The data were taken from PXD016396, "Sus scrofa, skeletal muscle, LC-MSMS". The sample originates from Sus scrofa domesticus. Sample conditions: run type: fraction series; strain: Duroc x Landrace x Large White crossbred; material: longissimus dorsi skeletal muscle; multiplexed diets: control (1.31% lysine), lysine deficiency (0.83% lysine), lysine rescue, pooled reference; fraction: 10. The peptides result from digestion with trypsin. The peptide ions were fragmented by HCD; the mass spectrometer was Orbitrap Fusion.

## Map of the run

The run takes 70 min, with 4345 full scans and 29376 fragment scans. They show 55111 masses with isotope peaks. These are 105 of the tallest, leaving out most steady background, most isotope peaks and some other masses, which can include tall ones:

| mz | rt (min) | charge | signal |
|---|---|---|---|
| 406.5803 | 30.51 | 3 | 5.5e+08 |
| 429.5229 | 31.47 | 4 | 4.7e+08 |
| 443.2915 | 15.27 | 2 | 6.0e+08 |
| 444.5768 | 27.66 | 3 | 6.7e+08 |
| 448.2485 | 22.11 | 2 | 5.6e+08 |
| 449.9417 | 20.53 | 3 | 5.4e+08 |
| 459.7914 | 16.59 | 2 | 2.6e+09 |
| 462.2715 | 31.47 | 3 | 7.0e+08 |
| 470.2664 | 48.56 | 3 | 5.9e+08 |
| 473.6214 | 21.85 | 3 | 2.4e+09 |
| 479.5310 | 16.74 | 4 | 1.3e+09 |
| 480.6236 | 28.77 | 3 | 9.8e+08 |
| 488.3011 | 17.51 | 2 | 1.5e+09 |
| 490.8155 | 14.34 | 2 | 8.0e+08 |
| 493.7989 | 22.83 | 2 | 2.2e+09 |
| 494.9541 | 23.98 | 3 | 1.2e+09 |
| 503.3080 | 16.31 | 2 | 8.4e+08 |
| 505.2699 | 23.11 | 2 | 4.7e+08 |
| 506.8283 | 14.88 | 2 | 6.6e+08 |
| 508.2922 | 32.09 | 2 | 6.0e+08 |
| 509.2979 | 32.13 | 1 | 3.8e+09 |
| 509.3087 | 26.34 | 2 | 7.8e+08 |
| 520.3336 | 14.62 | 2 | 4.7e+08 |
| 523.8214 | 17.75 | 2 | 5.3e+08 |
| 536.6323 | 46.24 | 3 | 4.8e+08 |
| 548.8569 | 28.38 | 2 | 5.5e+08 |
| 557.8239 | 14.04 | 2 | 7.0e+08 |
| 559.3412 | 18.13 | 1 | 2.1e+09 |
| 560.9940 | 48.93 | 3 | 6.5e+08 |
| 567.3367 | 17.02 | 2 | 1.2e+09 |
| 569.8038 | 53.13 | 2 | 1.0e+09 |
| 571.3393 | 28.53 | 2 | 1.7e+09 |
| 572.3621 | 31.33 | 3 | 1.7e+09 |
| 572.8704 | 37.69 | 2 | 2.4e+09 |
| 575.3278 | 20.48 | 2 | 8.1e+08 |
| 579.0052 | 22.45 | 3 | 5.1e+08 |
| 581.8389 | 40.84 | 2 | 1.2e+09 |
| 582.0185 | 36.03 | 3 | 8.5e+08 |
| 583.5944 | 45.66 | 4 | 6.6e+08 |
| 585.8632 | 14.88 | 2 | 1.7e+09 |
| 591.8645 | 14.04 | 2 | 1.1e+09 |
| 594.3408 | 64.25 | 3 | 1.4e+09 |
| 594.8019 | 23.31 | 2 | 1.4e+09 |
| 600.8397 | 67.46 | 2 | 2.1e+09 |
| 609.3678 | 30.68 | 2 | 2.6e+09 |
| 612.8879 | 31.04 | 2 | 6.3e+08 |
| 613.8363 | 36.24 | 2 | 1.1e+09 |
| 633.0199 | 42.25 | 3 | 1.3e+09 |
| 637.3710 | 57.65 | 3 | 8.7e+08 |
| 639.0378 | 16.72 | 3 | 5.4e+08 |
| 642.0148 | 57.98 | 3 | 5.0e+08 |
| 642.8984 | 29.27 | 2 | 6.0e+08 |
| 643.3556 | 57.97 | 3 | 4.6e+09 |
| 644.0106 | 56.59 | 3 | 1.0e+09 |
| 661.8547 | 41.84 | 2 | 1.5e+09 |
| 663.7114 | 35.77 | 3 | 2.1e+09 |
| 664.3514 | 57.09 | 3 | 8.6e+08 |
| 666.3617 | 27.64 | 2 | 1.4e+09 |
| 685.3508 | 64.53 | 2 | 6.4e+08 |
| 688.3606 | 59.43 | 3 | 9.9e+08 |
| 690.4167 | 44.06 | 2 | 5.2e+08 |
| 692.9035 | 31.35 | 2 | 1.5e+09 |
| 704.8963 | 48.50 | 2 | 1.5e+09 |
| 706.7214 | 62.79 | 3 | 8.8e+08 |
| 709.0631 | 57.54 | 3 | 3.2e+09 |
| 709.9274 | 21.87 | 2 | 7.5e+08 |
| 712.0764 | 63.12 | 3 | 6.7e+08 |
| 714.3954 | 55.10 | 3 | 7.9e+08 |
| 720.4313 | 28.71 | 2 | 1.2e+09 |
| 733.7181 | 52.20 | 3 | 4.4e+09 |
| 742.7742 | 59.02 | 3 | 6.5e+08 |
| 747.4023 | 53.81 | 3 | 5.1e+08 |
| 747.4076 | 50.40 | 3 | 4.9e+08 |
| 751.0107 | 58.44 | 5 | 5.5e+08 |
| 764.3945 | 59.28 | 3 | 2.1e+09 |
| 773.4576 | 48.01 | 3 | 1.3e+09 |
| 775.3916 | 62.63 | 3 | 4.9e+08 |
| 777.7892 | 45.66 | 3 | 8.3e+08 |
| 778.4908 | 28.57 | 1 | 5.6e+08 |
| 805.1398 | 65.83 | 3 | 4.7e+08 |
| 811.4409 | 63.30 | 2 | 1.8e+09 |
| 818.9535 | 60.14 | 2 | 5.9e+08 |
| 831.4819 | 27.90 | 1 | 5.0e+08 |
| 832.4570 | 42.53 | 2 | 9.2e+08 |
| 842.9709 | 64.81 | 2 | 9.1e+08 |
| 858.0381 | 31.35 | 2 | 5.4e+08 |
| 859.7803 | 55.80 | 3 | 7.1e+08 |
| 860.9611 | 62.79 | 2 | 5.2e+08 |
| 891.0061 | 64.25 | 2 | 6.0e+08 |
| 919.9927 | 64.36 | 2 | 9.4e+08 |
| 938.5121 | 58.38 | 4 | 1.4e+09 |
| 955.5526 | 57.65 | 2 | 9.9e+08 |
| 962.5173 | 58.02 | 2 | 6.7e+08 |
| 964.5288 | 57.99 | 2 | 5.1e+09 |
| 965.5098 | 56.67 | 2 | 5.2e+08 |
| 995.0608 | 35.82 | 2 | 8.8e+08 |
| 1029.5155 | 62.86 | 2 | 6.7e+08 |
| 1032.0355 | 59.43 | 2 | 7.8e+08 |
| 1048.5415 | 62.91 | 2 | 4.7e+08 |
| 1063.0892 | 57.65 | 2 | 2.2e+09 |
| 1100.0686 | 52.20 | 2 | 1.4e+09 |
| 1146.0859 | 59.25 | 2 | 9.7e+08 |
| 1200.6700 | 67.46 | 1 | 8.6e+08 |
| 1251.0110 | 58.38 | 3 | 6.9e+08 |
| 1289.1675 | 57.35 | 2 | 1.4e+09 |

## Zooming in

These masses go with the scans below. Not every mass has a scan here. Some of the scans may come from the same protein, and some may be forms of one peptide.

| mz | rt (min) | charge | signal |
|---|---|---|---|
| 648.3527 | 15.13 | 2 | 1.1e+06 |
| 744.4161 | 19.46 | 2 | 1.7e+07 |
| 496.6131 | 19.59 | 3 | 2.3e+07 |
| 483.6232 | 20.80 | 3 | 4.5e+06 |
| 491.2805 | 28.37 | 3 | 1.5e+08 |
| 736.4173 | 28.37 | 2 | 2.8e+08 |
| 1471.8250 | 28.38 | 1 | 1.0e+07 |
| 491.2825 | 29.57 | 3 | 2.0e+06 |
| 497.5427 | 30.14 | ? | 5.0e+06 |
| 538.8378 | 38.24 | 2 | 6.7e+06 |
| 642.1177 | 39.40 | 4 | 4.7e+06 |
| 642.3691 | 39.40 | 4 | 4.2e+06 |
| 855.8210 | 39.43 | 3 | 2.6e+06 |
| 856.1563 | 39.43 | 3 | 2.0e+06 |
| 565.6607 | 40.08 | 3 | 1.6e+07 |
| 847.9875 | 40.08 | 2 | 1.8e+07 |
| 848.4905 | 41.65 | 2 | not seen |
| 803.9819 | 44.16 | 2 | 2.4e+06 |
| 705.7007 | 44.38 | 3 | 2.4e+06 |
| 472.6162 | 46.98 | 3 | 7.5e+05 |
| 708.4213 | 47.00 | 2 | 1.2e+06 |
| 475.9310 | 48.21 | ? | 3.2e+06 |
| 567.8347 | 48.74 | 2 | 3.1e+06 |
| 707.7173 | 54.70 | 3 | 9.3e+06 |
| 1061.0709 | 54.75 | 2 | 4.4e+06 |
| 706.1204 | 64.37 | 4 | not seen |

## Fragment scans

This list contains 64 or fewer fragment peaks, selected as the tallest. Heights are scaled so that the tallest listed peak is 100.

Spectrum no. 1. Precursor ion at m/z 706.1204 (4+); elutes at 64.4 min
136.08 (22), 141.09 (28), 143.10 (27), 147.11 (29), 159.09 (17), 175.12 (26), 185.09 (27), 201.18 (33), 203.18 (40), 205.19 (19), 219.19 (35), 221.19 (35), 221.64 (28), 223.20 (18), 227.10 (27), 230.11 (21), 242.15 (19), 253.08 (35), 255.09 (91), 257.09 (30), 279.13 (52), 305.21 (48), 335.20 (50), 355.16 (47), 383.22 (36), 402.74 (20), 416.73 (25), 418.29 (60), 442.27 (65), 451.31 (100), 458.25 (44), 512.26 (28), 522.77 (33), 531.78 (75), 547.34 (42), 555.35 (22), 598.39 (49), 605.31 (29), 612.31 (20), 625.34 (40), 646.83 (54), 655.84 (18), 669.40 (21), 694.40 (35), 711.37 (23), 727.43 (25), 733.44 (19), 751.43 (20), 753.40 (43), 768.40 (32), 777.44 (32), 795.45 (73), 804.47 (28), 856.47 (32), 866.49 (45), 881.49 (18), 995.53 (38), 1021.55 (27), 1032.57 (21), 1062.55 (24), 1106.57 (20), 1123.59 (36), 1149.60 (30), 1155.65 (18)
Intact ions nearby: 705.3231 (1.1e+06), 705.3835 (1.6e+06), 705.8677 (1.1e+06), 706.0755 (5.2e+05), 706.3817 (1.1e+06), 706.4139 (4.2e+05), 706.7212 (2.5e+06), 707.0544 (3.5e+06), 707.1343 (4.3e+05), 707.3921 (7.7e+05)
Leading candidate: (itraq8)-HLNYTEFTQFLQELQLEHAR, probability 99%
Protein: Solute carrier family 25 member 12 (SLC25A12, A0A8D1PGY1)
Peaks accounted for: 531.78 -> b6++, 442.27 -> b1, 646.83 -> b8-H2O++, 335.20 -> b3++, 866.49 -> y7, 458.25 -> b5-H2O++, 753.40 -> y6, 625.34 -> y5, 995.53 -> y8, 1123.59 -> y9, 383.22 -> y3, 522.77 -> b6-H2O++, 605.31 -> b7++, 221.64 -> b1++, 512.26 -> y4, 175.12 -> y1, 416.73 -> b4++, 1062.55 -> b6, 555.35 -> b2, 136.08 -> immonium Y, 669.40 -> b3, 1106.57 -> y9-NH3, 655.84 -> b8++
Likely interfering peptide: (itraq8)-IEFTPEQIEEFK(itraq8) (3+, m/z 706.72): 451.31 -> y1, 547.34 -> b2, 598.39 -> y2, 694.40 -> b3, 727.43 -> y3, 795.45 -> b4, 856.47 -> y4, 1021.55 -> b6, 1149.60 -> b7

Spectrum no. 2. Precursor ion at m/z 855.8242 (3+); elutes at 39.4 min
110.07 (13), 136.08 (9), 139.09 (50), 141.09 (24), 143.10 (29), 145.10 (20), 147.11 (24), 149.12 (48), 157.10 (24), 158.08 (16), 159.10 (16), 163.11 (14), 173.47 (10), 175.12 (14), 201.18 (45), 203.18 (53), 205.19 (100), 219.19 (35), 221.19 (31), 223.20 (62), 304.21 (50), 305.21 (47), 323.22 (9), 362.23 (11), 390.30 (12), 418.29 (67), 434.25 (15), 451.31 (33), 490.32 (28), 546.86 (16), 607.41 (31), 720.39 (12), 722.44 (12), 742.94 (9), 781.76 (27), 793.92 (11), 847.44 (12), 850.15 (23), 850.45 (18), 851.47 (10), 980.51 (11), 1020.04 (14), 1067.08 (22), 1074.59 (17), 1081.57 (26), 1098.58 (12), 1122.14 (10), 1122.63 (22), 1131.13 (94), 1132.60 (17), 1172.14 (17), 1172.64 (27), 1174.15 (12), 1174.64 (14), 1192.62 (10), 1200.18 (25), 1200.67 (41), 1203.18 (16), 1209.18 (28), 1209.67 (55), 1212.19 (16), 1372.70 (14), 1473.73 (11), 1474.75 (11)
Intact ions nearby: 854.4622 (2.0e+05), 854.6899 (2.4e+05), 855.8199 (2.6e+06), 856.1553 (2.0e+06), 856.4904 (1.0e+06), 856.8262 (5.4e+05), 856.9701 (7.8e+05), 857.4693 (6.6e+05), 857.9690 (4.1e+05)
Leading candidate: (itraq8)-IK(itraq8)ELTYQTEEDRK(itraq8), probability 99%
Protein: Myosin-7 (MYH7, P79293)
Peaks accounted for: 418.29 -> b1, 304.21 -> y2++, 451.31 -> y1, 607.41 -> y2, 490.32 -> b3++, 1081.57 -> y6, 850.15 -> parent-NH3+++, 1074.59 -> y12++, 546.86 -> b4++, 1372.70 -> y8, 722.44 -> y3, 390.30 -> a1, 1473.73 -> y9, 793.92 -> y10++, 136.08 -> immonium Y, 742.94 -> b7++

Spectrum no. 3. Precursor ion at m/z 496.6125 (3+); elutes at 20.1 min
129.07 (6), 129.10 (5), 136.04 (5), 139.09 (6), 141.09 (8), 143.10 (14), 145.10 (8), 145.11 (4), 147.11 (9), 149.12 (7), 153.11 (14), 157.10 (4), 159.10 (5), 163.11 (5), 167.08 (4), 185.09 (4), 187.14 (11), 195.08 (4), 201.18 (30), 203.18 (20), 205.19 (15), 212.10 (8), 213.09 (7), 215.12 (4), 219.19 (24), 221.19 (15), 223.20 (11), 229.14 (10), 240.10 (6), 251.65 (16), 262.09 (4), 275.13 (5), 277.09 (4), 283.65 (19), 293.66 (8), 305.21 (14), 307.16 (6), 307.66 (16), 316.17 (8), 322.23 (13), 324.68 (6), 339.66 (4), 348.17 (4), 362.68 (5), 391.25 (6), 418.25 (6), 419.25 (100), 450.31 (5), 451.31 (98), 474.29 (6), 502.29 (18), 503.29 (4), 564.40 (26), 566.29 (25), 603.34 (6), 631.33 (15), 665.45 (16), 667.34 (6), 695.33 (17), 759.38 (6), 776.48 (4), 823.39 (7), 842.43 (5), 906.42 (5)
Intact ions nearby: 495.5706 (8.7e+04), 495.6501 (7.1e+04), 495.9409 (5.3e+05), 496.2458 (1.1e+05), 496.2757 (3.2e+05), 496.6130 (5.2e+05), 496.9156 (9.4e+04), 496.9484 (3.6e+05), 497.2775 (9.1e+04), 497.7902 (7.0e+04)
Leading candidate: (itraq8)-NM(ox)EQTIK(itraq8), probability 99%
Protein: Myosin-7 (MYH7, P79293)
Peaks accounted for: 419.25 -> b1, 451.31 -> y1, 564.40 -> y2, 566.29 -> b2, 502.29 -> b2-CH4SO, 695.33 -> b3, 665.45 -> y3, 631.33 -> b3-CH4SO, 305.21 -> tag ion, 823.39 -> b4, 667.34 -> a3, 391.25 -> a1, 906.42 -> b5-H2O, 776.48 -> y4-NH3

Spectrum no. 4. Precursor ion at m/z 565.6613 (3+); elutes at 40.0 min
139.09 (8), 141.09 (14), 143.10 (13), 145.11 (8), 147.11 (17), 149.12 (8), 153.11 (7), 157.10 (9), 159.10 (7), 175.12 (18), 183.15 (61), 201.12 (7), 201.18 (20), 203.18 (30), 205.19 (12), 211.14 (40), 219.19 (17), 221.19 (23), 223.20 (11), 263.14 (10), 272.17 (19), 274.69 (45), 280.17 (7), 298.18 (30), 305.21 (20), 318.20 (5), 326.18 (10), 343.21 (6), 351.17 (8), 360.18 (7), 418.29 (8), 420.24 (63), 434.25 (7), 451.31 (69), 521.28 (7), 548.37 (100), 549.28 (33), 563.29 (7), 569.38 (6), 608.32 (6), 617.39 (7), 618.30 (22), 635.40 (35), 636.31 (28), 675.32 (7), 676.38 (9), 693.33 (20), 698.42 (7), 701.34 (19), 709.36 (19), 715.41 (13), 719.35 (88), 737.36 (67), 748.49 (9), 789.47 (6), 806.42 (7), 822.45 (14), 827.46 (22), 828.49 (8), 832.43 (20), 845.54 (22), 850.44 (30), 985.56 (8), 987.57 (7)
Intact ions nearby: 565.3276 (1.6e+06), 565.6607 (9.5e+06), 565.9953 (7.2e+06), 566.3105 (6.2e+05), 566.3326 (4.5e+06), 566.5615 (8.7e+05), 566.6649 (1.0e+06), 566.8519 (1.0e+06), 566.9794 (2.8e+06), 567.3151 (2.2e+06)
Leading candidate: (itraq8)-DESTIPLSPK(itraq8), probability 99%
Protein: Mimecan (OGN, A0A8D0X3E2)
Peaks accounted for: 548.37 -> y2, 719.35 -> b4-H2O, 451.31 -> y1, 737.36 -> b4, 420.24 -> b1, 183.15 -> internal IP-CO, 274.69 -> y2++, 211.14 -> internal IP, 635.40 -> y3, 549.28 -> b2, 298.18 -> internal PLS, 850.44 -> b5, 636.31 -> b3, 845.54 -> y5, 618.30 -> b3-H2O, 832.43 -> b5-H2O, 305.21 -> tag ion, 709.36 -> a4, 822.45 -> a5, 748.49 -> y4, 201.12 -> internal LS, 521.28 -> a2, 617.39 -> y3-H2O, 280.17 -> internal PLS-H2O, 608.32 -> a3, 318.20 -> y3++

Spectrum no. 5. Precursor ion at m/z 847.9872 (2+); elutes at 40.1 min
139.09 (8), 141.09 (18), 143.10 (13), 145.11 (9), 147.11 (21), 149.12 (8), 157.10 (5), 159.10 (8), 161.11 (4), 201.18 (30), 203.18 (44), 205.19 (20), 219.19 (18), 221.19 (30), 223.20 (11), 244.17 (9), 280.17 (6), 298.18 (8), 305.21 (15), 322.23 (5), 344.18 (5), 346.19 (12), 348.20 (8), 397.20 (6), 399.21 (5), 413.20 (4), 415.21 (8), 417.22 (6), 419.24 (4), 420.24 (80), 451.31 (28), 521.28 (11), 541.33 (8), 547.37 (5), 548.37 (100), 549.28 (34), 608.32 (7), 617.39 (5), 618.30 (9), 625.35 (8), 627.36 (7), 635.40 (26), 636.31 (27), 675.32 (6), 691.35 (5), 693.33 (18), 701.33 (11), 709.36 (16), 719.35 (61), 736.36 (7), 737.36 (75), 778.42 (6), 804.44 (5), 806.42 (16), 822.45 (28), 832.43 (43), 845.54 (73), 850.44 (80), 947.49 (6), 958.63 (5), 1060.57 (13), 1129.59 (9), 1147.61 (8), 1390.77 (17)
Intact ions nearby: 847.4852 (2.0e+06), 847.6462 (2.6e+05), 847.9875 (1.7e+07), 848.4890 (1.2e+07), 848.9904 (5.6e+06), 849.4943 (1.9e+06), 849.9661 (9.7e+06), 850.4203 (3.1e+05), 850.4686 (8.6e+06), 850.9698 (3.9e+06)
Same neutral mass as scan 4, in a different charge state and at about the same time. Shared peaks include scan 4's b2, b3, b4, b5, y1, y2, y3 and y5.
Leading candidate: (itraq8)-DESTIPLSPK(itraq8), probability 99%
Protein: Mimecan (OGN, A0A8D0X3E2)
Peaks accounted for: 548.37 -> y2, 850.44 -> b5, 420.24 -> b1, 737.36 -> b4, 845.54 -> y5, 719.35 -> b4-H2O, 832.43 -> b5-H2O, 549.28 -> b2, 822.45 -> a5, 451.31 -> y1, 636.31 -> b3, 635.40 -> y3, 709.36 -> a4, 305.21 -> tag ion, 1060.57 -> b7, 521.28 -> a2, 1129.59 -> b8-H2O, 618.30 -> b3-H2O, 1147.61 -> b8, 298.18 -> internal PLS, 608.32 -> a3, 280.17 -> internal PLS-H2O, 947.49 -> b6, 617.39 -> y3-H2O, 958.63 -> y6

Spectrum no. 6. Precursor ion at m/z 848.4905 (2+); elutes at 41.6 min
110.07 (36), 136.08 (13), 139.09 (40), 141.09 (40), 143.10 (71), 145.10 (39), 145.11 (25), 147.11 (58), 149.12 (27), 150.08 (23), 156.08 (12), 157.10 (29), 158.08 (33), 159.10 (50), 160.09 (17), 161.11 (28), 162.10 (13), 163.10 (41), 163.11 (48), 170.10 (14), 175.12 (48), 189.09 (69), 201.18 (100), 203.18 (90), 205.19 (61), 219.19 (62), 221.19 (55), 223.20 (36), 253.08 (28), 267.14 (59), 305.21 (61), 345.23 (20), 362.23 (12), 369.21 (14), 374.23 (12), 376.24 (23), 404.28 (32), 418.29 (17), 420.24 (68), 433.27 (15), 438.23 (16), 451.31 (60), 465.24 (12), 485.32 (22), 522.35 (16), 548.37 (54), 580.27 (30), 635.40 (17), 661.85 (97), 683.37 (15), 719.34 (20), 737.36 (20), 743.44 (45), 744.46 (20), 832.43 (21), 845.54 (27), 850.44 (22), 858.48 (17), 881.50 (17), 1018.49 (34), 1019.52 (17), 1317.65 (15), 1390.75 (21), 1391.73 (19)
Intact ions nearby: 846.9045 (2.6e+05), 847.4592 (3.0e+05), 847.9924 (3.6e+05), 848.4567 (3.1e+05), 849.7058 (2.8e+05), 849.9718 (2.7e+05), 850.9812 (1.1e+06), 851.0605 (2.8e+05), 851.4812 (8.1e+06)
Leading candidate: (itraq8)-DESTIPLSPK(itraq8) with an M+1 precursor, probability 85%
Protein: Mimecan (OGN, A0A8D0X3E2)
Peaks accounted for: 420.24 -> b1, 451.31 -> y1, 548.37 -> y2, 845.54 -> y5, 850.44 -> b5, 832.43 -> b5-H2O, 719.34 -> b4-H2O, 737.36 -> b4, 635.40 -> y3

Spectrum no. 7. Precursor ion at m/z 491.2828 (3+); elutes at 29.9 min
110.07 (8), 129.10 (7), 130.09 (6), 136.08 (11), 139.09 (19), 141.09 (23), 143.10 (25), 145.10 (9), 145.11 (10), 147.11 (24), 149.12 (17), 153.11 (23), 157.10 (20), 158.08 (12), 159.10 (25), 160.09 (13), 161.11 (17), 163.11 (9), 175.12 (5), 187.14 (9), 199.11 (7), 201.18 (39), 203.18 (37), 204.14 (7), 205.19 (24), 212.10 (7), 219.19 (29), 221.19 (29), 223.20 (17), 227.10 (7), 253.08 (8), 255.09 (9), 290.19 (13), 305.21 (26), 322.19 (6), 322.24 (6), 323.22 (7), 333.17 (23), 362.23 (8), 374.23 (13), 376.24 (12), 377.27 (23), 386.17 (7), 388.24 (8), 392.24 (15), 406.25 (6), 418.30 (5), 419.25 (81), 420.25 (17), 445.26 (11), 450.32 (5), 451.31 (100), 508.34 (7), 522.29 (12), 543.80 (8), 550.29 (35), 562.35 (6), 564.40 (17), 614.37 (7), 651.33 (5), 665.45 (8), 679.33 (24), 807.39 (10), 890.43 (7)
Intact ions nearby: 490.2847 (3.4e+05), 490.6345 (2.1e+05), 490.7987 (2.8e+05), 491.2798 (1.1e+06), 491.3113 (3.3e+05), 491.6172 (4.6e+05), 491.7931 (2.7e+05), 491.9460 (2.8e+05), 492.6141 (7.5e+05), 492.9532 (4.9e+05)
Against scan 3, the neutral mass is about 15.99 Da lighter. The peaks in common include scan 3's b1, y1, y2 and y3. Shifted by that mass: scan 3's b2 to 550.29, b3 to 679.33, b4 to 807.39.
Leading candidate: (itraq8)-NMEQTIK(itraq8), probability 98%
Protein: Myosin-7 (MYH7, P79293)
Peaks accounted for: 451.31 -> y1, 419.25 -> b1, 550.29 -> b2, 305.21 -> tag ion, 679.33 -> b3, 564.40 -> y2, 807.39 -> b4, 665.45 -> y3, 890.43 -> b5-H2O

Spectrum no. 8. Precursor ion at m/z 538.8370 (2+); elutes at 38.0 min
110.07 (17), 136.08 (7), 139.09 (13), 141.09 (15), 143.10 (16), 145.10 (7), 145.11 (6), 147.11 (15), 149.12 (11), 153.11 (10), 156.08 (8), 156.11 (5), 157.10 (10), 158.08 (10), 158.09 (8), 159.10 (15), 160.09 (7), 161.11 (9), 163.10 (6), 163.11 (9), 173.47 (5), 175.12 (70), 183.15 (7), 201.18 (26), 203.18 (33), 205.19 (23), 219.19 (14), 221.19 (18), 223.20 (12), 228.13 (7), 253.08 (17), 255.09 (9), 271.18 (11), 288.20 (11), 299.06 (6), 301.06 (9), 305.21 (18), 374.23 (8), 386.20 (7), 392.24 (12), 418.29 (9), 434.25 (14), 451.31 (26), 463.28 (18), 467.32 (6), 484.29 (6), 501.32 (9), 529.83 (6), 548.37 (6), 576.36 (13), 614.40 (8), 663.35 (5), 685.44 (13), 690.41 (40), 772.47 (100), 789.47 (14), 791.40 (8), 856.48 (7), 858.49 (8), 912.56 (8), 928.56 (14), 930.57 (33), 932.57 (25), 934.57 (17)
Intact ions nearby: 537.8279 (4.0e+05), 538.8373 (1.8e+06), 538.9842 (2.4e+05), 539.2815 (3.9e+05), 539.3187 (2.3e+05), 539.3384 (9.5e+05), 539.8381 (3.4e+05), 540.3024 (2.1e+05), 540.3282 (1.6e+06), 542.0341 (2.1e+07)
Leading candidate: (itraq8)-SALNVLR, probability 99%
Protein: Solute carrier family 25 member 12 (SLC25A12, A0A8D1PGY1)
Peaks accounted for: 175.12 -> y1, 690.41 -> b4, 463.28 -> b2, 789.47 -> b5, 576.36 -> b3, 685.44 -> y6, 392.24 -> b1, 288.20 -> y2, 271.18 -> y2-NH3, 501.32 -> y4, 158.09 -> y1-NH3, 614.40 -> y5, 529.83 -> parent-H2O++, 548.37 -> a3, 484.29 -> y4-NH3

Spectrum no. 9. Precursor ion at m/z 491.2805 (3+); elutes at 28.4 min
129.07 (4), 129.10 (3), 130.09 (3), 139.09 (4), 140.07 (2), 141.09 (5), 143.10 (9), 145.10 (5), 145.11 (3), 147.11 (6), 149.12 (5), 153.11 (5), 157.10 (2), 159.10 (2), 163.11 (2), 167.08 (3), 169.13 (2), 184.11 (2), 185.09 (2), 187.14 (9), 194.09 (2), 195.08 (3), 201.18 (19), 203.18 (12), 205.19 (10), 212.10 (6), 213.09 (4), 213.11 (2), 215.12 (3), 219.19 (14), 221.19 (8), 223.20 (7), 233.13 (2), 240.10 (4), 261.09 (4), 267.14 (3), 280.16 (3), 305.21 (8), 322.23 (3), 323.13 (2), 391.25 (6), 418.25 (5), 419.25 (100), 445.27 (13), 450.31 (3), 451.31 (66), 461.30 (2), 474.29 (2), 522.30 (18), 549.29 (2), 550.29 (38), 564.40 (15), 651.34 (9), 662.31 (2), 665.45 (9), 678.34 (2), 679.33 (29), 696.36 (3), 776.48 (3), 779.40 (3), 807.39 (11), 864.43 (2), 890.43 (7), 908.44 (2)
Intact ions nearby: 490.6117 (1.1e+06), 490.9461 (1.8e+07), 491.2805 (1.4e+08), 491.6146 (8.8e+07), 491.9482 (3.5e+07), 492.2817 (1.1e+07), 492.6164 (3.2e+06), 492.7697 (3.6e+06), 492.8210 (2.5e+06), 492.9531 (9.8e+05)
Same precursor as scan 7, but 2 min earlier. Shared peaks include that scan's b1, b2, b3, b4, y1, y2 and y3.
Leading candidate: (itraq8)-NMEQTIK(itraq8), probability 99%
Protein: Myosin-7 (MYH7, P79293)
Peaks accounted for: 419.25 -> b1, 451.31 -> y1, 550.29 -> b2, 679.33 -> b3, 522.30 -> a2, 564.40 -> y2, 807.39 -> b4, 651.34 -> a3, 665.45 -> y3, 890.43 -> b5-H2O, 391.25 -> a1, 261.09 -> internal ME, 779.40 -> a4, 776.48 -> y4-NH3, 662.31 -> b3-NH3, 908.44 -> b5

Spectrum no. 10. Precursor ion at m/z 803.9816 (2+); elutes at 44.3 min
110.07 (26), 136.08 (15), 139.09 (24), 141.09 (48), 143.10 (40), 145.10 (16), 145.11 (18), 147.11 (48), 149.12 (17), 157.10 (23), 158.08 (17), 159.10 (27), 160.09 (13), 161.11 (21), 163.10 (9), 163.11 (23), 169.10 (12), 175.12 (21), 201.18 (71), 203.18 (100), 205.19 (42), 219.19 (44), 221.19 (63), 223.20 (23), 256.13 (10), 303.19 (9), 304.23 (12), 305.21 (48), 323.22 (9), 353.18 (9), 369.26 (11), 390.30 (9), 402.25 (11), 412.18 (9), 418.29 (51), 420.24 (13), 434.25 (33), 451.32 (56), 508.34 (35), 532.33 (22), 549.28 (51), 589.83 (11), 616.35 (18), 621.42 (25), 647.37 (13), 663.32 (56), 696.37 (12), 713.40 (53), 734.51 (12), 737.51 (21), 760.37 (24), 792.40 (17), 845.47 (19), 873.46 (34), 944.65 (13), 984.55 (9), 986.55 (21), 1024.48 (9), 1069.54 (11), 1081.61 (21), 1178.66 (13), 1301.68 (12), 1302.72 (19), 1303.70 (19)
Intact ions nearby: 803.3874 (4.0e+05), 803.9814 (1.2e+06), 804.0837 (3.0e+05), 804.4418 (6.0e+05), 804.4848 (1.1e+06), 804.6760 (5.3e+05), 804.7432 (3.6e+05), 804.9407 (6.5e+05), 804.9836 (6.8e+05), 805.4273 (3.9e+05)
Leading candidate: (itraq8)-EDNPIILGK(itraq8), probability 99%
Protein: Mimecan (OGN, A0A8D0X3E2)
Peaks accounted for: 451.32 -> y1, 663.32 -> b3, 549.28 -> b2, 508.34 -> y2, 873.46 -> b5, 434.25 -> b1, 621.42 -> y3, 760.37 -> b4, 986.55 -> b6, 1081.61 -> b7-H2O, 845.47 -> a5, 944.65 -> y6, 734.51 -> y4

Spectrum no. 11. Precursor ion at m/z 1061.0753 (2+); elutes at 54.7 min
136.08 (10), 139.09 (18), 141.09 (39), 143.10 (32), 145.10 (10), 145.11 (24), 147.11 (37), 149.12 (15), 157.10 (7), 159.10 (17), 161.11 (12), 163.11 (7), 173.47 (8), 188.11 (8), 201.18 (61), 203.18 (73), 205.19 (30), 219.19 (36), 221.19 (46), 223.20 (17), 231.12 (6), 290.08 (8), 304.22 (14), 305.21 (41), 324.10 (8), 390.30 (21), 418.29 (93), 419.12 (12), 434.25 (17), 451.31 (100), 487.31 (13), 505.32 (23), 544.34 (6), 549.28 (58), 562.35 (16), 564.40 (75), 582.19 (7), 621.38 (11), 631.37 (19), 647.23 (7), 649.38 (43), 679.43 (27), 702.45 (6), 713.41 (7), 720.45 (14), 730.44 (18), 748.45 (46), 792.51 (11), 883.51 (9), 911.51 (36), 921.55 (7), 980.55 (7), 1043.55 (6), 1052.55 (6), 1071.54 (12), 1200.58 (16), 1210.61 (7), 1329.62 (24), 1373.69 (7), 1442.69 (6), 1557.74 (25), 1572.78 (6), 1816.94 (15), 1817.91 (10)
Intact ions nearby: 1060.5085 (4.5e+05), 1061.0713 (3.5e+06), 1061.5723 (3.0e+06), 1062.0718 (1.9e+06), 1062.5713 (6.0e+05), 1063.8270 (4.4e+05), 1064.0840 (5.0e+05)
Leading candidate: (itraq8)-LSGSVYC(cam)EEIDIK(itraq8), probability 99%
Protein: Mimecan (OGN, A0A8D0X3E2)
Peaks accounted for: 451.31 -> y1, 418.29 -> b1, 564.40 -> y2, 748.45 -> b5, 649.38 -> b4, 911.51 -> b6, 679.43 -> y3, 1557.74 -> b11, 1329.62 -> b9, 505.32 -> b2, 390.30 -> a1, 631.37 -> b4-H2O, 730.44 -> b5-H2O, 562.35 -> b3, 1200.58 -> b8, 720.45 -> a5, 487.31 -> b2-H2O, 419.12 -> internal C(cam)EE, 1071.54 -> b7, 621.38 -> a4, 792.51 -> y4, 136.08 -> immonium Y, 324.10 -> internal YC(cam), 290.08 -> internal C(cam)E, 1373.69 -> y8, 921.55 -> y5, 582.19 -> internal YC(cam)EE, 1210.61 -> y7, 1043.55 -> a7, 544.34 -> b3-H2O, 1442.69 -> b10, 1052.55 -> parent-NH3++

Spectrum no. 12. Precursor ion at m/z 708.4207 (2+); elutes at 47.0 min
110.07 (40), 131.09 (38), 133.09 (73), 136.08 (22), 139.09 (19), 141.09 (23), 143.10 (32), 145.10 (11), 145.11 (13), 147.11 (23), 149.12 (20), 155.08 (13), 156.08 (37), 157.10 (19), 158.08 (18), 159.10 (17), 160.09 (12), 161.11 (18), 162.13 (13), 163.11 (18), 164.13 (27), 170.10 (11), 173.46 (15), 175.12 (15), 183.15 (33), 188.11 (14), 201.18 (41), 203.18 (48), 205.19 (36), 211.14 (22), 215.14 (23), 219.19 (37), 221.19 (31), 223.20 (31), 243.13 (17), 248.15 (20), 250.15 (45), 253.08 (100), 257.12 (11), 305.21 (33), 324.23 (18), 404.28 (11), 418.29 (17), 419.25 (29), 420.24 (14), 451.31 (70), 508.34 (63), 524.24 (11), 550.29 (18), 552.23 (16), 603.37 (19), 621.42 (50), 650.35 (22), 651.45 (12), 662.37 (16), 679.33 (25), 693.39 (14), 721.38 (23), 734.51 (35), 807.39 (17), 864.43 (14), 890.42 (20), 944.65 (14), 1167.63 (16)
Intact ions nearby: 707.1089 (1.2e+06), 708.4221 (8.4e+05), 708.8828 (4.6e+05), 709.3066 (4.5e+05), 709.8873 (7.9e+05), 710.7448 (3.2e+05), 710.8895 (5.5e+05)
Against scan 10, the neutral mass is about 191.12 Da lighter. Recurring here: that scan's y1, y2, y3, y4 and y6. Moved by the same mass: scan 10's b1 to 243.13 (b2 here).
Leading candidate: LEDNPIILGK(itraq8), probability 99%
Protein: Mimecan (OGN, A0A8D0X3E2)
Peaks accounted for: 451.31 -> y1, 508.34 -> y2, 621.42 -> y3, 734.51 -> y4, 215.14 -> a2, 243.13 -> b2, 552.23 -> b5-NH3, 944.65 -> y6

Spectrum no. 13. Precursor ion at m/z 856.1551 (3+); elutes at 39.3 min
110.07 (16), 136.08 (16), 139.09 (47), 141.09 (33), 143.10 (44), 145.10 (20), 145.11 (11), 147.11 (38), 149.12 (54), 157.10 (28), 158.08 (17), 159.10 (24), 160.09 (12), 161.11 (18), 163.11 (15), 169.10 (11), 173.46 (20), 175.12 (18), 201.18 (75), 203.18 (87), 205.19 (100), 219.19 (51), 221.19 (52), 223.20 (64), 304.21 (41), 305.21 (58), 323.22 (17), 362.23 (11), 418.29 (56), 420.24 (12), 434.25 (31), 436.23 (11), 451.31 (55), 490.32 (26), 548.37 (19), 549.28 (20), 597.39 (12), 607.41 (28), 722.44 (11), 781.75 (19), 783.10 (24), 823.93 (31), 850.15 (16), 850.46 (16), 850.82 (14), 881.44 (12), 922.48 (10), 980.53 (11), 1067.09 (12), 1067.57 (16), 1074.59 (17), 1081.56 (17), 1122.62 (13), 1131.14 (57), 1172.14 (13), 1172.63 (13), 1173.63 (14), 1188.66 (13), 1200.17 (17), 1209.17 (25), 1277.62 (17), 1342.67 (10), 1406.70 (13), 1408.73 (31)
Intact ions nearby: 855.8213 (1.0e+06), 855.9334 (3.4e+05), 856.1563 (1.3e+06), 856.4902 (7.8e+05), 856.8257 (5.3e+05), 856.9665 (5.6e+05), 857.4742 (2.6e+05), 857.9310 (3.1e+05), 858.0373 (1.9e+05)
Leading candidate: (itraq8)-IK(itraq8)ELTYQTEEDRK(itraq8) with an M+1 precursor, probability 98%
Protein: Myosin-7 (MYH7, P79293)
Peaks accounted for: 418.29 -> b1, 451.31 -> y1, 304.21 -> y2++, 607.41 -> y2, 490.32 -> b3++, 1074.59 -> y12++, 850.15 -> parent-NH3+++, 136.08 -> immonium Y, 597.39 -> b5++, 980.53 -> y5, 722.44 -> y3

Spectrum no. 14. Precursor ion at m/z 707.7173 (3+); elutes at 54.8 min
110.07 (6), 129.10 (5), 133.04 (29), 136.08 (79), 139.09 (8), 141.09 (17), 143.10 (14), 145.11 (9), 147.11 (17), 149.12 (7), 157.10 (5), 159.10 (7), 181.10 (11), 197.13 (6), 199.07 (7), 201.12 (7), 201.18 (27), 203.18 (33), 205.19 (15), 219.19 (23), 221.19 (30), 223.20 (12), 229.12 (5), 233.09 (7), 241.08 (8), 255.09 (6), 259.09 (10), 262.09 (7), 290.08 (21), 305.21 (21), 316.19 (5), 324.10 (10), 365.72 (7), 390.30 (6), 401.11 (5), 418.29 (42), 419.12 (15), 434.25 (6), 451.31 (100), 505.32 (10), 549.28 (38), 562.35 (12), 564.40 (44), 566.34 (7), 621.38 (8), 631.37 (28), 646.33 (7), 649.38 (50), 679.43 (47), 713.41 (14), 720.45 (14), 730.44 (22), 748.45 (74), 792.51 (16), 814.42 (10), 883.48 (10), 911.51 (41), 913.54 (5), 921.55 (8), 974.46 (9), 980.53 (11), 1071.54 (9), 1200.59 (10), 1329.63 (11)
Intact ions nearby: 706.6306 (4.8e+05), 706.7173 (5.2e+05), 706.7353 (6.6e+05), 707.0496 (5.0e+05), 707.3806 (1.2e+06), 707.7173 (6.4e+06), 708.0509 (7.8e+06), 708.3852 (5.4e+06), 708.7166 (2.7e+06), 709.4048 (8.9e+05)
Same neutral mass as scan 11, at another charge and at about the same time. Shared peaks include that scan's b7, b8, b9, y1, y2, y3, y4 and y5.
Leading candidate: (itraq8)-LSGSVYC(cam)EEIDIK(itraq8), probability 99%
Protein: Mimecan (OGN, A0A8D0X3E2)
Peaks accounted for: 451.31 -> y1, 136.08 -> immonium Y, 748.45 -> b5, 649.38 -> b4, 679.43 -> y3, 564.40 -> y2, 418.29 -> b1, 911.51 -> b6, 133.04 -> immonium C(cam), 631.37 -> b4-H2O, 730.44 -> b5-H2O, 290.08 -> internal C(cam)E, 792.51 -> y4, 720.45 -> a5, 562.35 -> b3, 1329.63 -> b9, 259.09 -> internal EE, 505.32 -> b2, 324.10 -> internal YC(cam), 1200.59 -> b8, 1071.54 -> b7, 621.38 -> a4, 921.55 -> y5, 241.08 -> internal EE-H2O, 201.12 -> internal ID-CO, 262.09 -> internal C(cam)E-CO, 390.30 -> a1, 229.12 -> internal ID

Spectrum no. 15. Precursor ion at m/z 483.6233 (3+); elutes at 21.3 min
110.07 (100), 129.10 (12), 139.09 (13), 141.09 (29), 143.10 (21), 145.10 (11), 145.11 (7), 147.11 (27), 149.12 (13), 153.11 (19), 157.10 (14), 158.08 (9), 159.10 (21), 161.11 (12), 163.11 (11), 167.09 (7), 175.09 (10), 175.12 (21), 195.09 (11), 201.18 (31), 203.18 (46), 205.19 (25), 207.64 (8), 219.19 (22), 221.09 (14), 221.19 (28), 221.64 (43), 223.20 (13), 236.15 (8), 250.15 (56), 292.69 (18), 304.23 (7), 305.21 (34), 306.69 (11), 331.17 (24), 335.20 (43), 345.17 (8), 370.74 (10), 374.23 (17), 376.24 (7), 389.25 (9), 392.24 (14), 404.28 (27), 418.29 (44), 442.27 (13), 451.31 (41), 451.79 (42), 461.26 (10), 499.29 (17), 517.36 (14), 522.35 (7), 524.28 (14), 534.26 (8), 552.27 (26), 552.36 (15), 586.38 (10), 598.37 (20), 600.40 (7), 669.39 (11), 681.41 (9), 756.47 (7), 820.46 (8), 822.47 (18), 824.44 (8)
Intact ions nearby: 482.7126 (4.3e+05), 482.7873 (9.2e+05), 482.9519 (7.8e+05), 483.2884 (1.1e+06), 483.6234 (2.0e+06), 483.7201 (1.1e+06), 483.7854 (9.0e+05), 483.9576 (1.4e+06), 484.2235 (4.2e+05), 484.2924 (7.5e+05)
Leading candidate: (itraq8)-HGLGVETK(itraq8), probability 99%
Protein: Junctophilin (JPH1, A0A8D1FWG6)
Peaks accounted for: 110.07 -> immonium H, 250.15 -> b2++, 221.64 -> b1++, 335.20 -> b4++, 451.31 -> y1, 499.29 -> b2, 552.36 -> y2, 442.27 -> b1, 669.39 -> b4, 306.69 -> b3++, 681.41 -> y3, 820.46 -> y5-NH3

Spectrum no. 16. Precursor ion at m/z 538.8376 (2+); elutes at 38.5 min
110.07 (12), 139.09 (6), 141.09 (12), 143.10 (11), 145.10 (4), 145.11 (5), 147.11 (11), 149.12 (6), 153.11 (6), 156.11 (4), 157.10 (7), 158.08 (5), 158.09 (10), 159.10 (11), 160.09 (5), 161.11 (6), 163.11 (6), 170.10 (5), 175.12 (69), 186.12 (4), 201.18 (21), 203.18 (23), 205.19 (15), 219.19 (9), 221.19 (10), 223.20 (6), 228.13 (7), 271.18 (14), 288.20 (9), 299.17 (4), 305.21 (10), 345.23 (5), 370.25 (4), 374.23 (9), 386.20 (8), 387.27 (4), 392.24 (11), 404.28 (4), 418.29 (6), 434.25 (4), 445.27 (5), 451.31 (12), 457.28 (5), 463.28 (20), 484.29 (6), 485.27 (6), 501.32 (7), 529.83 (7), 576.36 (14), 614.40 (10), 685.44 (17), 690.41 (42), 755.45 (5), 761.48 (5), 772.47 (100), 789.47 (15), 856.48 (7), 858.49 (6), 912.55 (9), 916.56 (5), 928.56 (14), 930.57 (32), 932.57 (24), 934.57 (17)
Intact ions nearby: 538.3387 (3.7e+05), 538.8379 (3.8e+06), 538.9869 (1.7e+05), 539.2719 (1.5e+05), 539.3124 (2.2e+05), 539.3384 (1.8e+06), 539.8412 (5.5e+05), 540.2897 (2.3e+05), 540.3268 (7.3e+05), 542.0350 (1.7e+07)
Same precursor as scan 8 and at about the same time. Recurring here: that scan's b3, b4, b5, y1, y2, y4, y5 and y6.
Leading candidate: (itraq8)-SALNVLR, probability 99%
Protein: Solute carrier family 25 member 12 (SLC25A12, A0A8D1PGY1)
Peaks accounted for: 175.12 -> y1, 690.41 -> b4, 463.28 -> b2, 685.44 -> y6, 789.47 -> b5, 576.36 -> b3, 271.18 -> y2-NH3, 392.24 -> b1, 158.09 -> y1-NH3, 614.40 -> y5, 288.20 -> y2, 501.32 -> y4, 529.83 -> parent-H2O++, 484.29 -> y4-NH3, 445.27 -> b2-H2O, 761.48 -> a5, 299.17 -> internal ALN, 370.25 -> y3-NH3, 387.27 -> y3

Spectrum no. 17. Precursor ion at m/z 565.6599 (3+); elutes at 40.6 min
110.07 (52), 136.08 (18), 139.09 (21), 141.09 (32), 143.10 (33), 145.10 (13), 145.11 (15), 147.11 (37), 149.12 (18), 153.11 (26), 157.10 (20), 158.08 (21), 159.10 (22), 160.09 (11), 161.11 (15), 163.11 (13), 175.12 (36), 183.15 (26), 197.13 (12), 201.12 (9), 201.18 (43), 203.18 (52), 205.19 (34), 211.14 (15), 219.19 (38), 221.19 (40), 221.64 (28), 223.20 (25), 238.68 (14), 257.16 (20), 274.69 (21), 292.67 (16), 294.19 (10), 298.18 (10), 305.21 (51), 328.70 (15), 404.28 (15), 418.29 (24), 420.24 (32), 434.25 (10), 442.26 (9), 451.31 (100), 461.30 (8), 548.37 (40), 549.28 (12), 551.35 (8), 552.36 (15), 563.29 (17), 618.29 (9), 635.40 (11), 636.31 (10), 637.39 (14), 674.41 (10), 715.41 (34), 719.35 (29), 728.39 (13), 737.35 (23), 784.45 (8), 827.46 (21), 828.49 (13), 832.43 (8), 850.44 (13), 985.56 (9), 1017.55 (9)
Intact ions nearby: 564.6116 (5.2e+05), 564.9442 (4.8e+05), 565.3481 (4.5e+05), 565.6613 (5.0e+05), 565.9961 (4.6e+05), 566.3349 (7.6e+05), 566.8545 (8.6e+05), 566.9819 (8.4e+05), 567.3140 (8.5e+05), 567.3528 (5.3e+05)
Same neutral mass as scan 5, in a different charge state. Recurring here: that scan's b1, b2, b3, b4, b5, y1, y2 and y3.
Leading candidate: (itraq8)-DESTIPLSPK(itraq8), probability 99%
Protein: Mimecan (OGN, A0A8D0X3E2)
Peaks accounted for: 451.31 -> y1, 305.21 -> tag ion, 548.37 -> y2, 420.24 -> b1, 719.35 -> b4-H2O, 737.35 -> b4, 274.69 -> y2++, 850.44 -> b5, 549.28 -> b2, 635.40 -> y3, 636.31 -> b3, 832.43 -> b5-H2O

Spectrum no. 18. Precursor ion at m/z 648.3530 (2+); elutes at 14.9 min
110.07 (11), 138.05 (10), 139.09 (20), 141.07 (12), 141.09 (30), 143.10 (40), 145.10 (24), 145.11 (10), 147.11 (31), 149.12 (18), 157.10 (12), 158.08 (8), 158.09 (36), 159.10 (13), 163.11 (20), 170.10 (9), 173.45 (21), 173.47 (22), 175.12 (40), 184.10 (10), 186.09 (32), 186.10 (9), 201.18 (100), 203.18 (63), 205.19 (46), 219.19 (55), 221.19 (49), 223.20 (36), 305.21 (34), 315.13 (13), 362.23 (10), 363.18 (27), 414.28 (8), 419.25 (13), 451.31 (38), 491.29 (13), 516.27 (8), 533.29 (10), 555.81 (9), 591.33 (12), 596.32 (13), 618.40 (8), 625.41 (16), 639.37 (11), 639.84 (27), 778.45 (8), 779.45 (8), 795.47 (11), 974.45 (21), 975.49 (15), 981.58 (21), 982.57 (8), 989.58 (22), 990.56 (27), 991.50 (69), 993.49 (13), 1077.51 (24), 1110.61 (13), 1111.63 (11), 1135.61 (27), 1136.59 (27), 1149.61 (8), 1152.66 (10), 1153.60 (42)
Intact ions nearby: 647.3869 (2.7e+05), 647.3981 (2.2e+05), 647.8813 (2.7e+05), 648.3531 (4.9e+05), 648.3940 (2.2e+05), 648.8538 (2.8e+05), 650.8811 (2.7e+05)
Leading candidate: NAESVK(itraq8)GMR, probability 99%
Protein: Myosin-7 (MYH7, P79293)
Peaks accounted for: 175.12 -> y1, 158.09 -> a2, 186.09 -> b2, 363.18 -> y3, 639.84 -> parent-NH3++, 990.56 -> b7, 981.58 -> y6, 1110.61 -> y7, 491.29 -> y6++, 315.13 -> b3, 591.33 -> y8++, 795.47 -> y4, 555.81 -> y7++, 778.45 -> y4-NH3

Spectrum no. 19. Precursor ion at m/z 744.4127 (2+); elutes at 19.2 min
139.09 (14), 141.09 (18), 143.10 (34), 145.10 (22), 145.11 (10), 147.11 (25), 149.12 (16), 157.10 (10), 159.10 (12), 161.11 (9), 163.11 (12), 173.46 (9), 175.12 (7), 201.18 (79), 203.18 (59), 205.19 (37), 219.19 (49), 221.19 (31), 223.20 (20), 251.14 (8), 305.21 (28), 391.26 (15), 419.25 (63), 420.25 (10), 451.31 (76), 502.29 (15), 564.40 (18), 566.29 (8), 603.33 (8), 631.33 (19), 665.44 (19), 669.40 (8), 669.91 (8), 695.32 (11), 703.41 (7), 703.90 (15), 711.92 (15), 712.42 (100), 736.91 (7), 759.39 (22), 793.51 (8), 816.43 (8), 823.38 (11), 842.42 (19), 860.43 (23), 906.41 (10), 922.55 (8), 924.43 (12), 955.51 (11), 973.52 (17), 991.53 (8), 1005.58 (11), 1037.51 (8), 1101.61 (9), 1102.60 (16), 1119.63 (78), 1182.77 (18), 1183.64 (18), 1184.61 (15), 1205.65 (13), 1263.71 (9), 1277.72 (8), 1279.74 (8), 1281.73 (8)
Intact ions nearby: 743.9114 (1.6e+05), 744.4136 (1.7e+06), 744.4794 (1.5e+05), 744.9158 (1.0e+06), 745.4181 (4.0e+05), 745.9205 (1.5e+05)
The same neutral mass as scan 3, in a different charge state. Shared peaks include that scan's b1, b2, b3, b4, y1, y2 and y3.
Leading candidate: (itraq8)-NM(ox)EQTIK(itraq8), probability 99%
Protein: Myosin-7 (MYH7, P79293)
Peaks accounted for: 712.42 -> parent-CH4SO++, 451.31 -> y1, 419.25 -> b1, 860.43 -> b5-CH4SO, 759.39 -> b4-CH4SO, 631.33 -> b3-CH4SO, 665.44 -> y3, 564.40 -> y2, 973.52 -> b6-CH4SO, 391.26 -> a1, 502.29 -> b2-CH4SO, 924.43 -> b5, 1005.58 -> y6-CH4SO, 695.32 -> b3, 823.38 -> b4, 906.41 -> b5-H2O, 566.29 -> b2, 793.51 -> y4, 922.55 -> y5, 1037.51 -> b6

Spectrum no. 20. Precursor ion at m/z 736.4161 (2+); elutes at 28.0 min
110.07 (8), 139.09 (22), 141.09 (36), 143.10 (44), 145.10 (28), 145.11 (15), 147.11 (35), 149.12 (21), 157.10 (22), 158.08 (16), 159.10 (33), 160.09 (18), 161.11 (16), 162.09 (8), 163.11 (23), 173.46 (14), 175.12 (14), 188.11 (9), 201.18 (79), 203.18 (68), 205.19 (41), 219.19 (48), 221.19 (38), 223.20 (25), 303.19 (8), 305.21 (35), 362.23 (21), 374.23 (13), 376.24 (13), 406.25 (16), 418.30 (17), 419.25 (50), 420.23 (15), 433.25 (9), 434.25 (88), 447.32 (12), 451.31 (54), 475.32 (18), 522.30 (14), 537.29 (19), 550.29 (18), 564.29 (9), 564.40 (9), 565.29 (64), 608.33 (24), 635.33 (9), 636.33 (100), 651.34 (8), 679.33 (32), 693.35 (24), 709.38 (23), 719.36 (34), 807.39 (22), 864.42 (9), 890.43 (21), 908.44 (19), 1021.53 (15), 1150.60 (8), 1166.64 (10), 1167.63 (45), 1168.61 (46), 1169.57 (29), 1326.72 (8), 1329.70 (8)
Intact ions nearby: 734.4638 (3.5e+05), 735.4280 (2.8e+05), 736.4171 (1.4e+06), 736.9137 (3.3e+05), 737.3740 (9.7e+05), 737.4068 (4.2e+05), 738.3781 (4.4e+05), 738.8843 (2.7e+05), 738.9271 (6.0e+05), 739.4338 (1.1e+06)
Same neutral mass as scan 9, at another charge and at about the same time. The peaks in common include scan 9's b1, b2, b3, b4, b5, y1 and y2.
Leading candidate: (itraq8)-NMEQTIK(itraq8), probability 99%
Protein: Myosin-7 (MYH7, P79293)
Peaks accounted for: 451.31 -> y1, 419.25 -> b1, 679.33 -> b3, 807.39 -> b4, 890.43 -> b5-H2O, 908.44 -> b5, 550.29 -> b2, 1021.53 -> b6, 522.30 -> a2, 564.40 -> y2, 651.34 -> a3

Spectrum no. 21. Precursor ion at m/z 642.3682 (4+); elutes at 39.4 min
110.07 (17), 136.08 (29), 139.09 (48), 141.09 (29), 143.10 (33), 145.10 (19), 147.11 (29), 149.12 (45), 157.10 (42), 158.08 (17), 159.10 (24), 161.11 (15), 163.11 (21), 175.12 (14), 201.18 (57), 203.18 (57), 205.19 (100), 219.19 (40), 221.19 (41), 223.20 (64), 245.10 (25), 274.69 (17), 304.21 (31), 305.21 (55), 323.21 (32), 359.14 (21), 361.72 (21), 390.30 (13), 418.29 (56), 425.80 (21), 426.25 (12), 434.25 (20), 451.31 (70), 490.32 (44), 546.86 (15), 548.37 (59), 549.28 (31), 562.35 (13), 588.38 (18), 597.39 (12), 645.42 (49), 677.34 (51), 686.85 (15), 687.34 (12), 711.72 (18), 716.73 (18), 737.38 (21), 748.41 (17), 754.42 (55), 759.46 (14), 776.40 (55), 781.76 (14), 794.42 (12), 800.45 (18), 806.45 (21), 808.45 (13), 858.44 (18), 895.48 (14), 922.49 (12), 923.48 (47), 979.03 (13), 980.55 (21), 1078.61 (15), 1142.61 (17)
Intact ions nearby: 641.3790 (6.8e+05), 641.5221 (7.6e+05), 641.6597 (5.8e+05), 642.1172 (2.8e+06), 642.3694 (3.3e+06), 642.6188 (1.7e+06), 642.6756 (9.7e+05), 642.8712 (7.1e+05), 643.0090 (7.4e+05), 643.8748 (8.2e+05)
Leading candidate: (itraq8)-IK(itraq8)ELTYQTEEDRK(itraq8) with an M+1 precursor, probability 99%
Protein: Myosin-7 (MYH7, P79293)
Peaks accounted for: 451.31 -> y1, 418.29 -> b1, 490.32 -> b3++, 304.21 -> y2++, 136.08 -> immonium Y, 361.72 -> y3++, 425.80 -> b2++, 737.38 -> y9++, 588.38 -> b5-H2O++, 716.73 -> y12+++, 858.44 -> y11++, 546.86 -> b4++, 686.85 -> y8++, 390.30 -> a1, 426.25 -> y4++, 597.39 -> b5++

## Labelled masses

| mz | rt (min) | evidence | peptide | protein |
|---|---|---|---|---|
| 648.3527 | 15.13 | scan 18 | NAESVK(itraq8)GMR | MYH7 |
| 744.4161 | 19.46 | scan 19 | (itraq8)-NM(ox)EQTIK(itraq8) | MYH7 |
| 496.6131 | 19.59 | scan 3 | (itraq8)-NM(ox)EQTIK(itraq8) | MYH7 |
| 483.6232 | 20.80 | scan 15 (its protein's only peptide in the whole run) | (itraq8)-HGLGVETK(itraq8) | JPH1 (rests on one peptide) |
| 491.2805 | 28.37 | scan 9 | (itraq8)-NMEQTIK(itraq8) | MYH7 |
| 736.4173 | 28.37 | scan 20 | (itraq8)-NMEQTIK(itraq8) | MYH7 |
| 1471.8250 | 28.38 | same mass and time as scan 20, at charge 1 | (itraq8)-NMEQTIK(itraq8) | MYH7 |
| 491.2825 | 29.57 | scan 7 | (itraq8)-NMEQTIK(itraq8) | MYH7 |
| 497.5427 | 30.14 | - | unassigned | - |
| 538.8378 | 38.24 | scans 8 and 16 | (itraq8)-SALNVLR | SLC25A12 |
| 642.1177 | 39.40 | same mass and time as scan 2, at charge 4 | (itraq8)-IK(itraq8)ELTYQTEEDRK(itraq8) | MYH7 |
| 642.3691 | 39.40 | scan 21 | (itraq8)-IK(itraq8)ELTYQTEEDRK(itraq8) with an M+1 precursor | MYH7 |
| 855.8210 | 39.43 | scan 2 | (itraq8)-IK(itraq8)ELTYQTEEDRK(itraq8) | MYH7 |
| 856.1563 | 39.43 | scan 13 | (itraq8)-IK(itraq8)ELTYQTEEDRK(itraq8) with an M+1 precursor | MYH7 |
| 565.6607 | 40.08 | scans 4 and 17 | (itraq8)-DESTIPLSPK(itraq8) | OGN |
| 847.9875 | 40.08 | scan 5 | (itraq8)-DESTIPLSPK(itraq8) | OGN |
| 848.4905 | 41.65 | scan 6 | (itraq8)-DESTIPLSPK(itraq8) with an M+1 precursor | OGN |
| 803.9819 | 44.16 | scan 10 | (itraq8)-EDNPIILGK(itraq8) | OGN |
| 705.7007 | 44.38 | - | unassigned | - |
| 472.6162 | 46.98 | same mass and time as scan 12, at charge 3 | LEDNPIILGK(itraq8) | OGN |
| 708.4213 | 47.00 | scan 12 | LEDNPIILGK(itraq8) | OGN |
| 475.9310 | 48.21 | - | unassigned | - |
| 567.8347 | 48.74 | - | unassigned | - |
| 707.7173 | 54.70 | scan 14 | (itraq8)-LSGSVYC(cam)EEIDIK(itraq8) | OGN |
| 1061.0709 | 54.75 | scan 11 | (itraq8)-LSGSVYC(cam)EEIDIK(itraq8) | OGN |
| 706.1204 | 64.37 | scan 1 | (itraq8)-HLNYTEFTQFLQELQLEHAR | SLC25A12 |

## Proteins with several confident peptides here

- Scans 1, 8 and 16: 2 peptides of Solute carrier family 25 member 12 (SLC25A12, A0A8D1PGY1). These scans cover residues 186-205 and 509-515 of its 719 residues.
- Scans 2, 3, 7, 9, 13, 18, 19, 20 and 21: 3 peptides of Myosin-7 (MYH7, P79293). These scans cover residues 1785-1791, 1833-1841 and 1847-1859 of its 1935 residues.
- Scans 4, 5, 6, 10, 11, 12, 14 and 17: 4 peptides of Mimecan (OGN, A0A8D0X3E2). These scans cover residues 76-85, 100-112 and 272-281 of its 298 residues.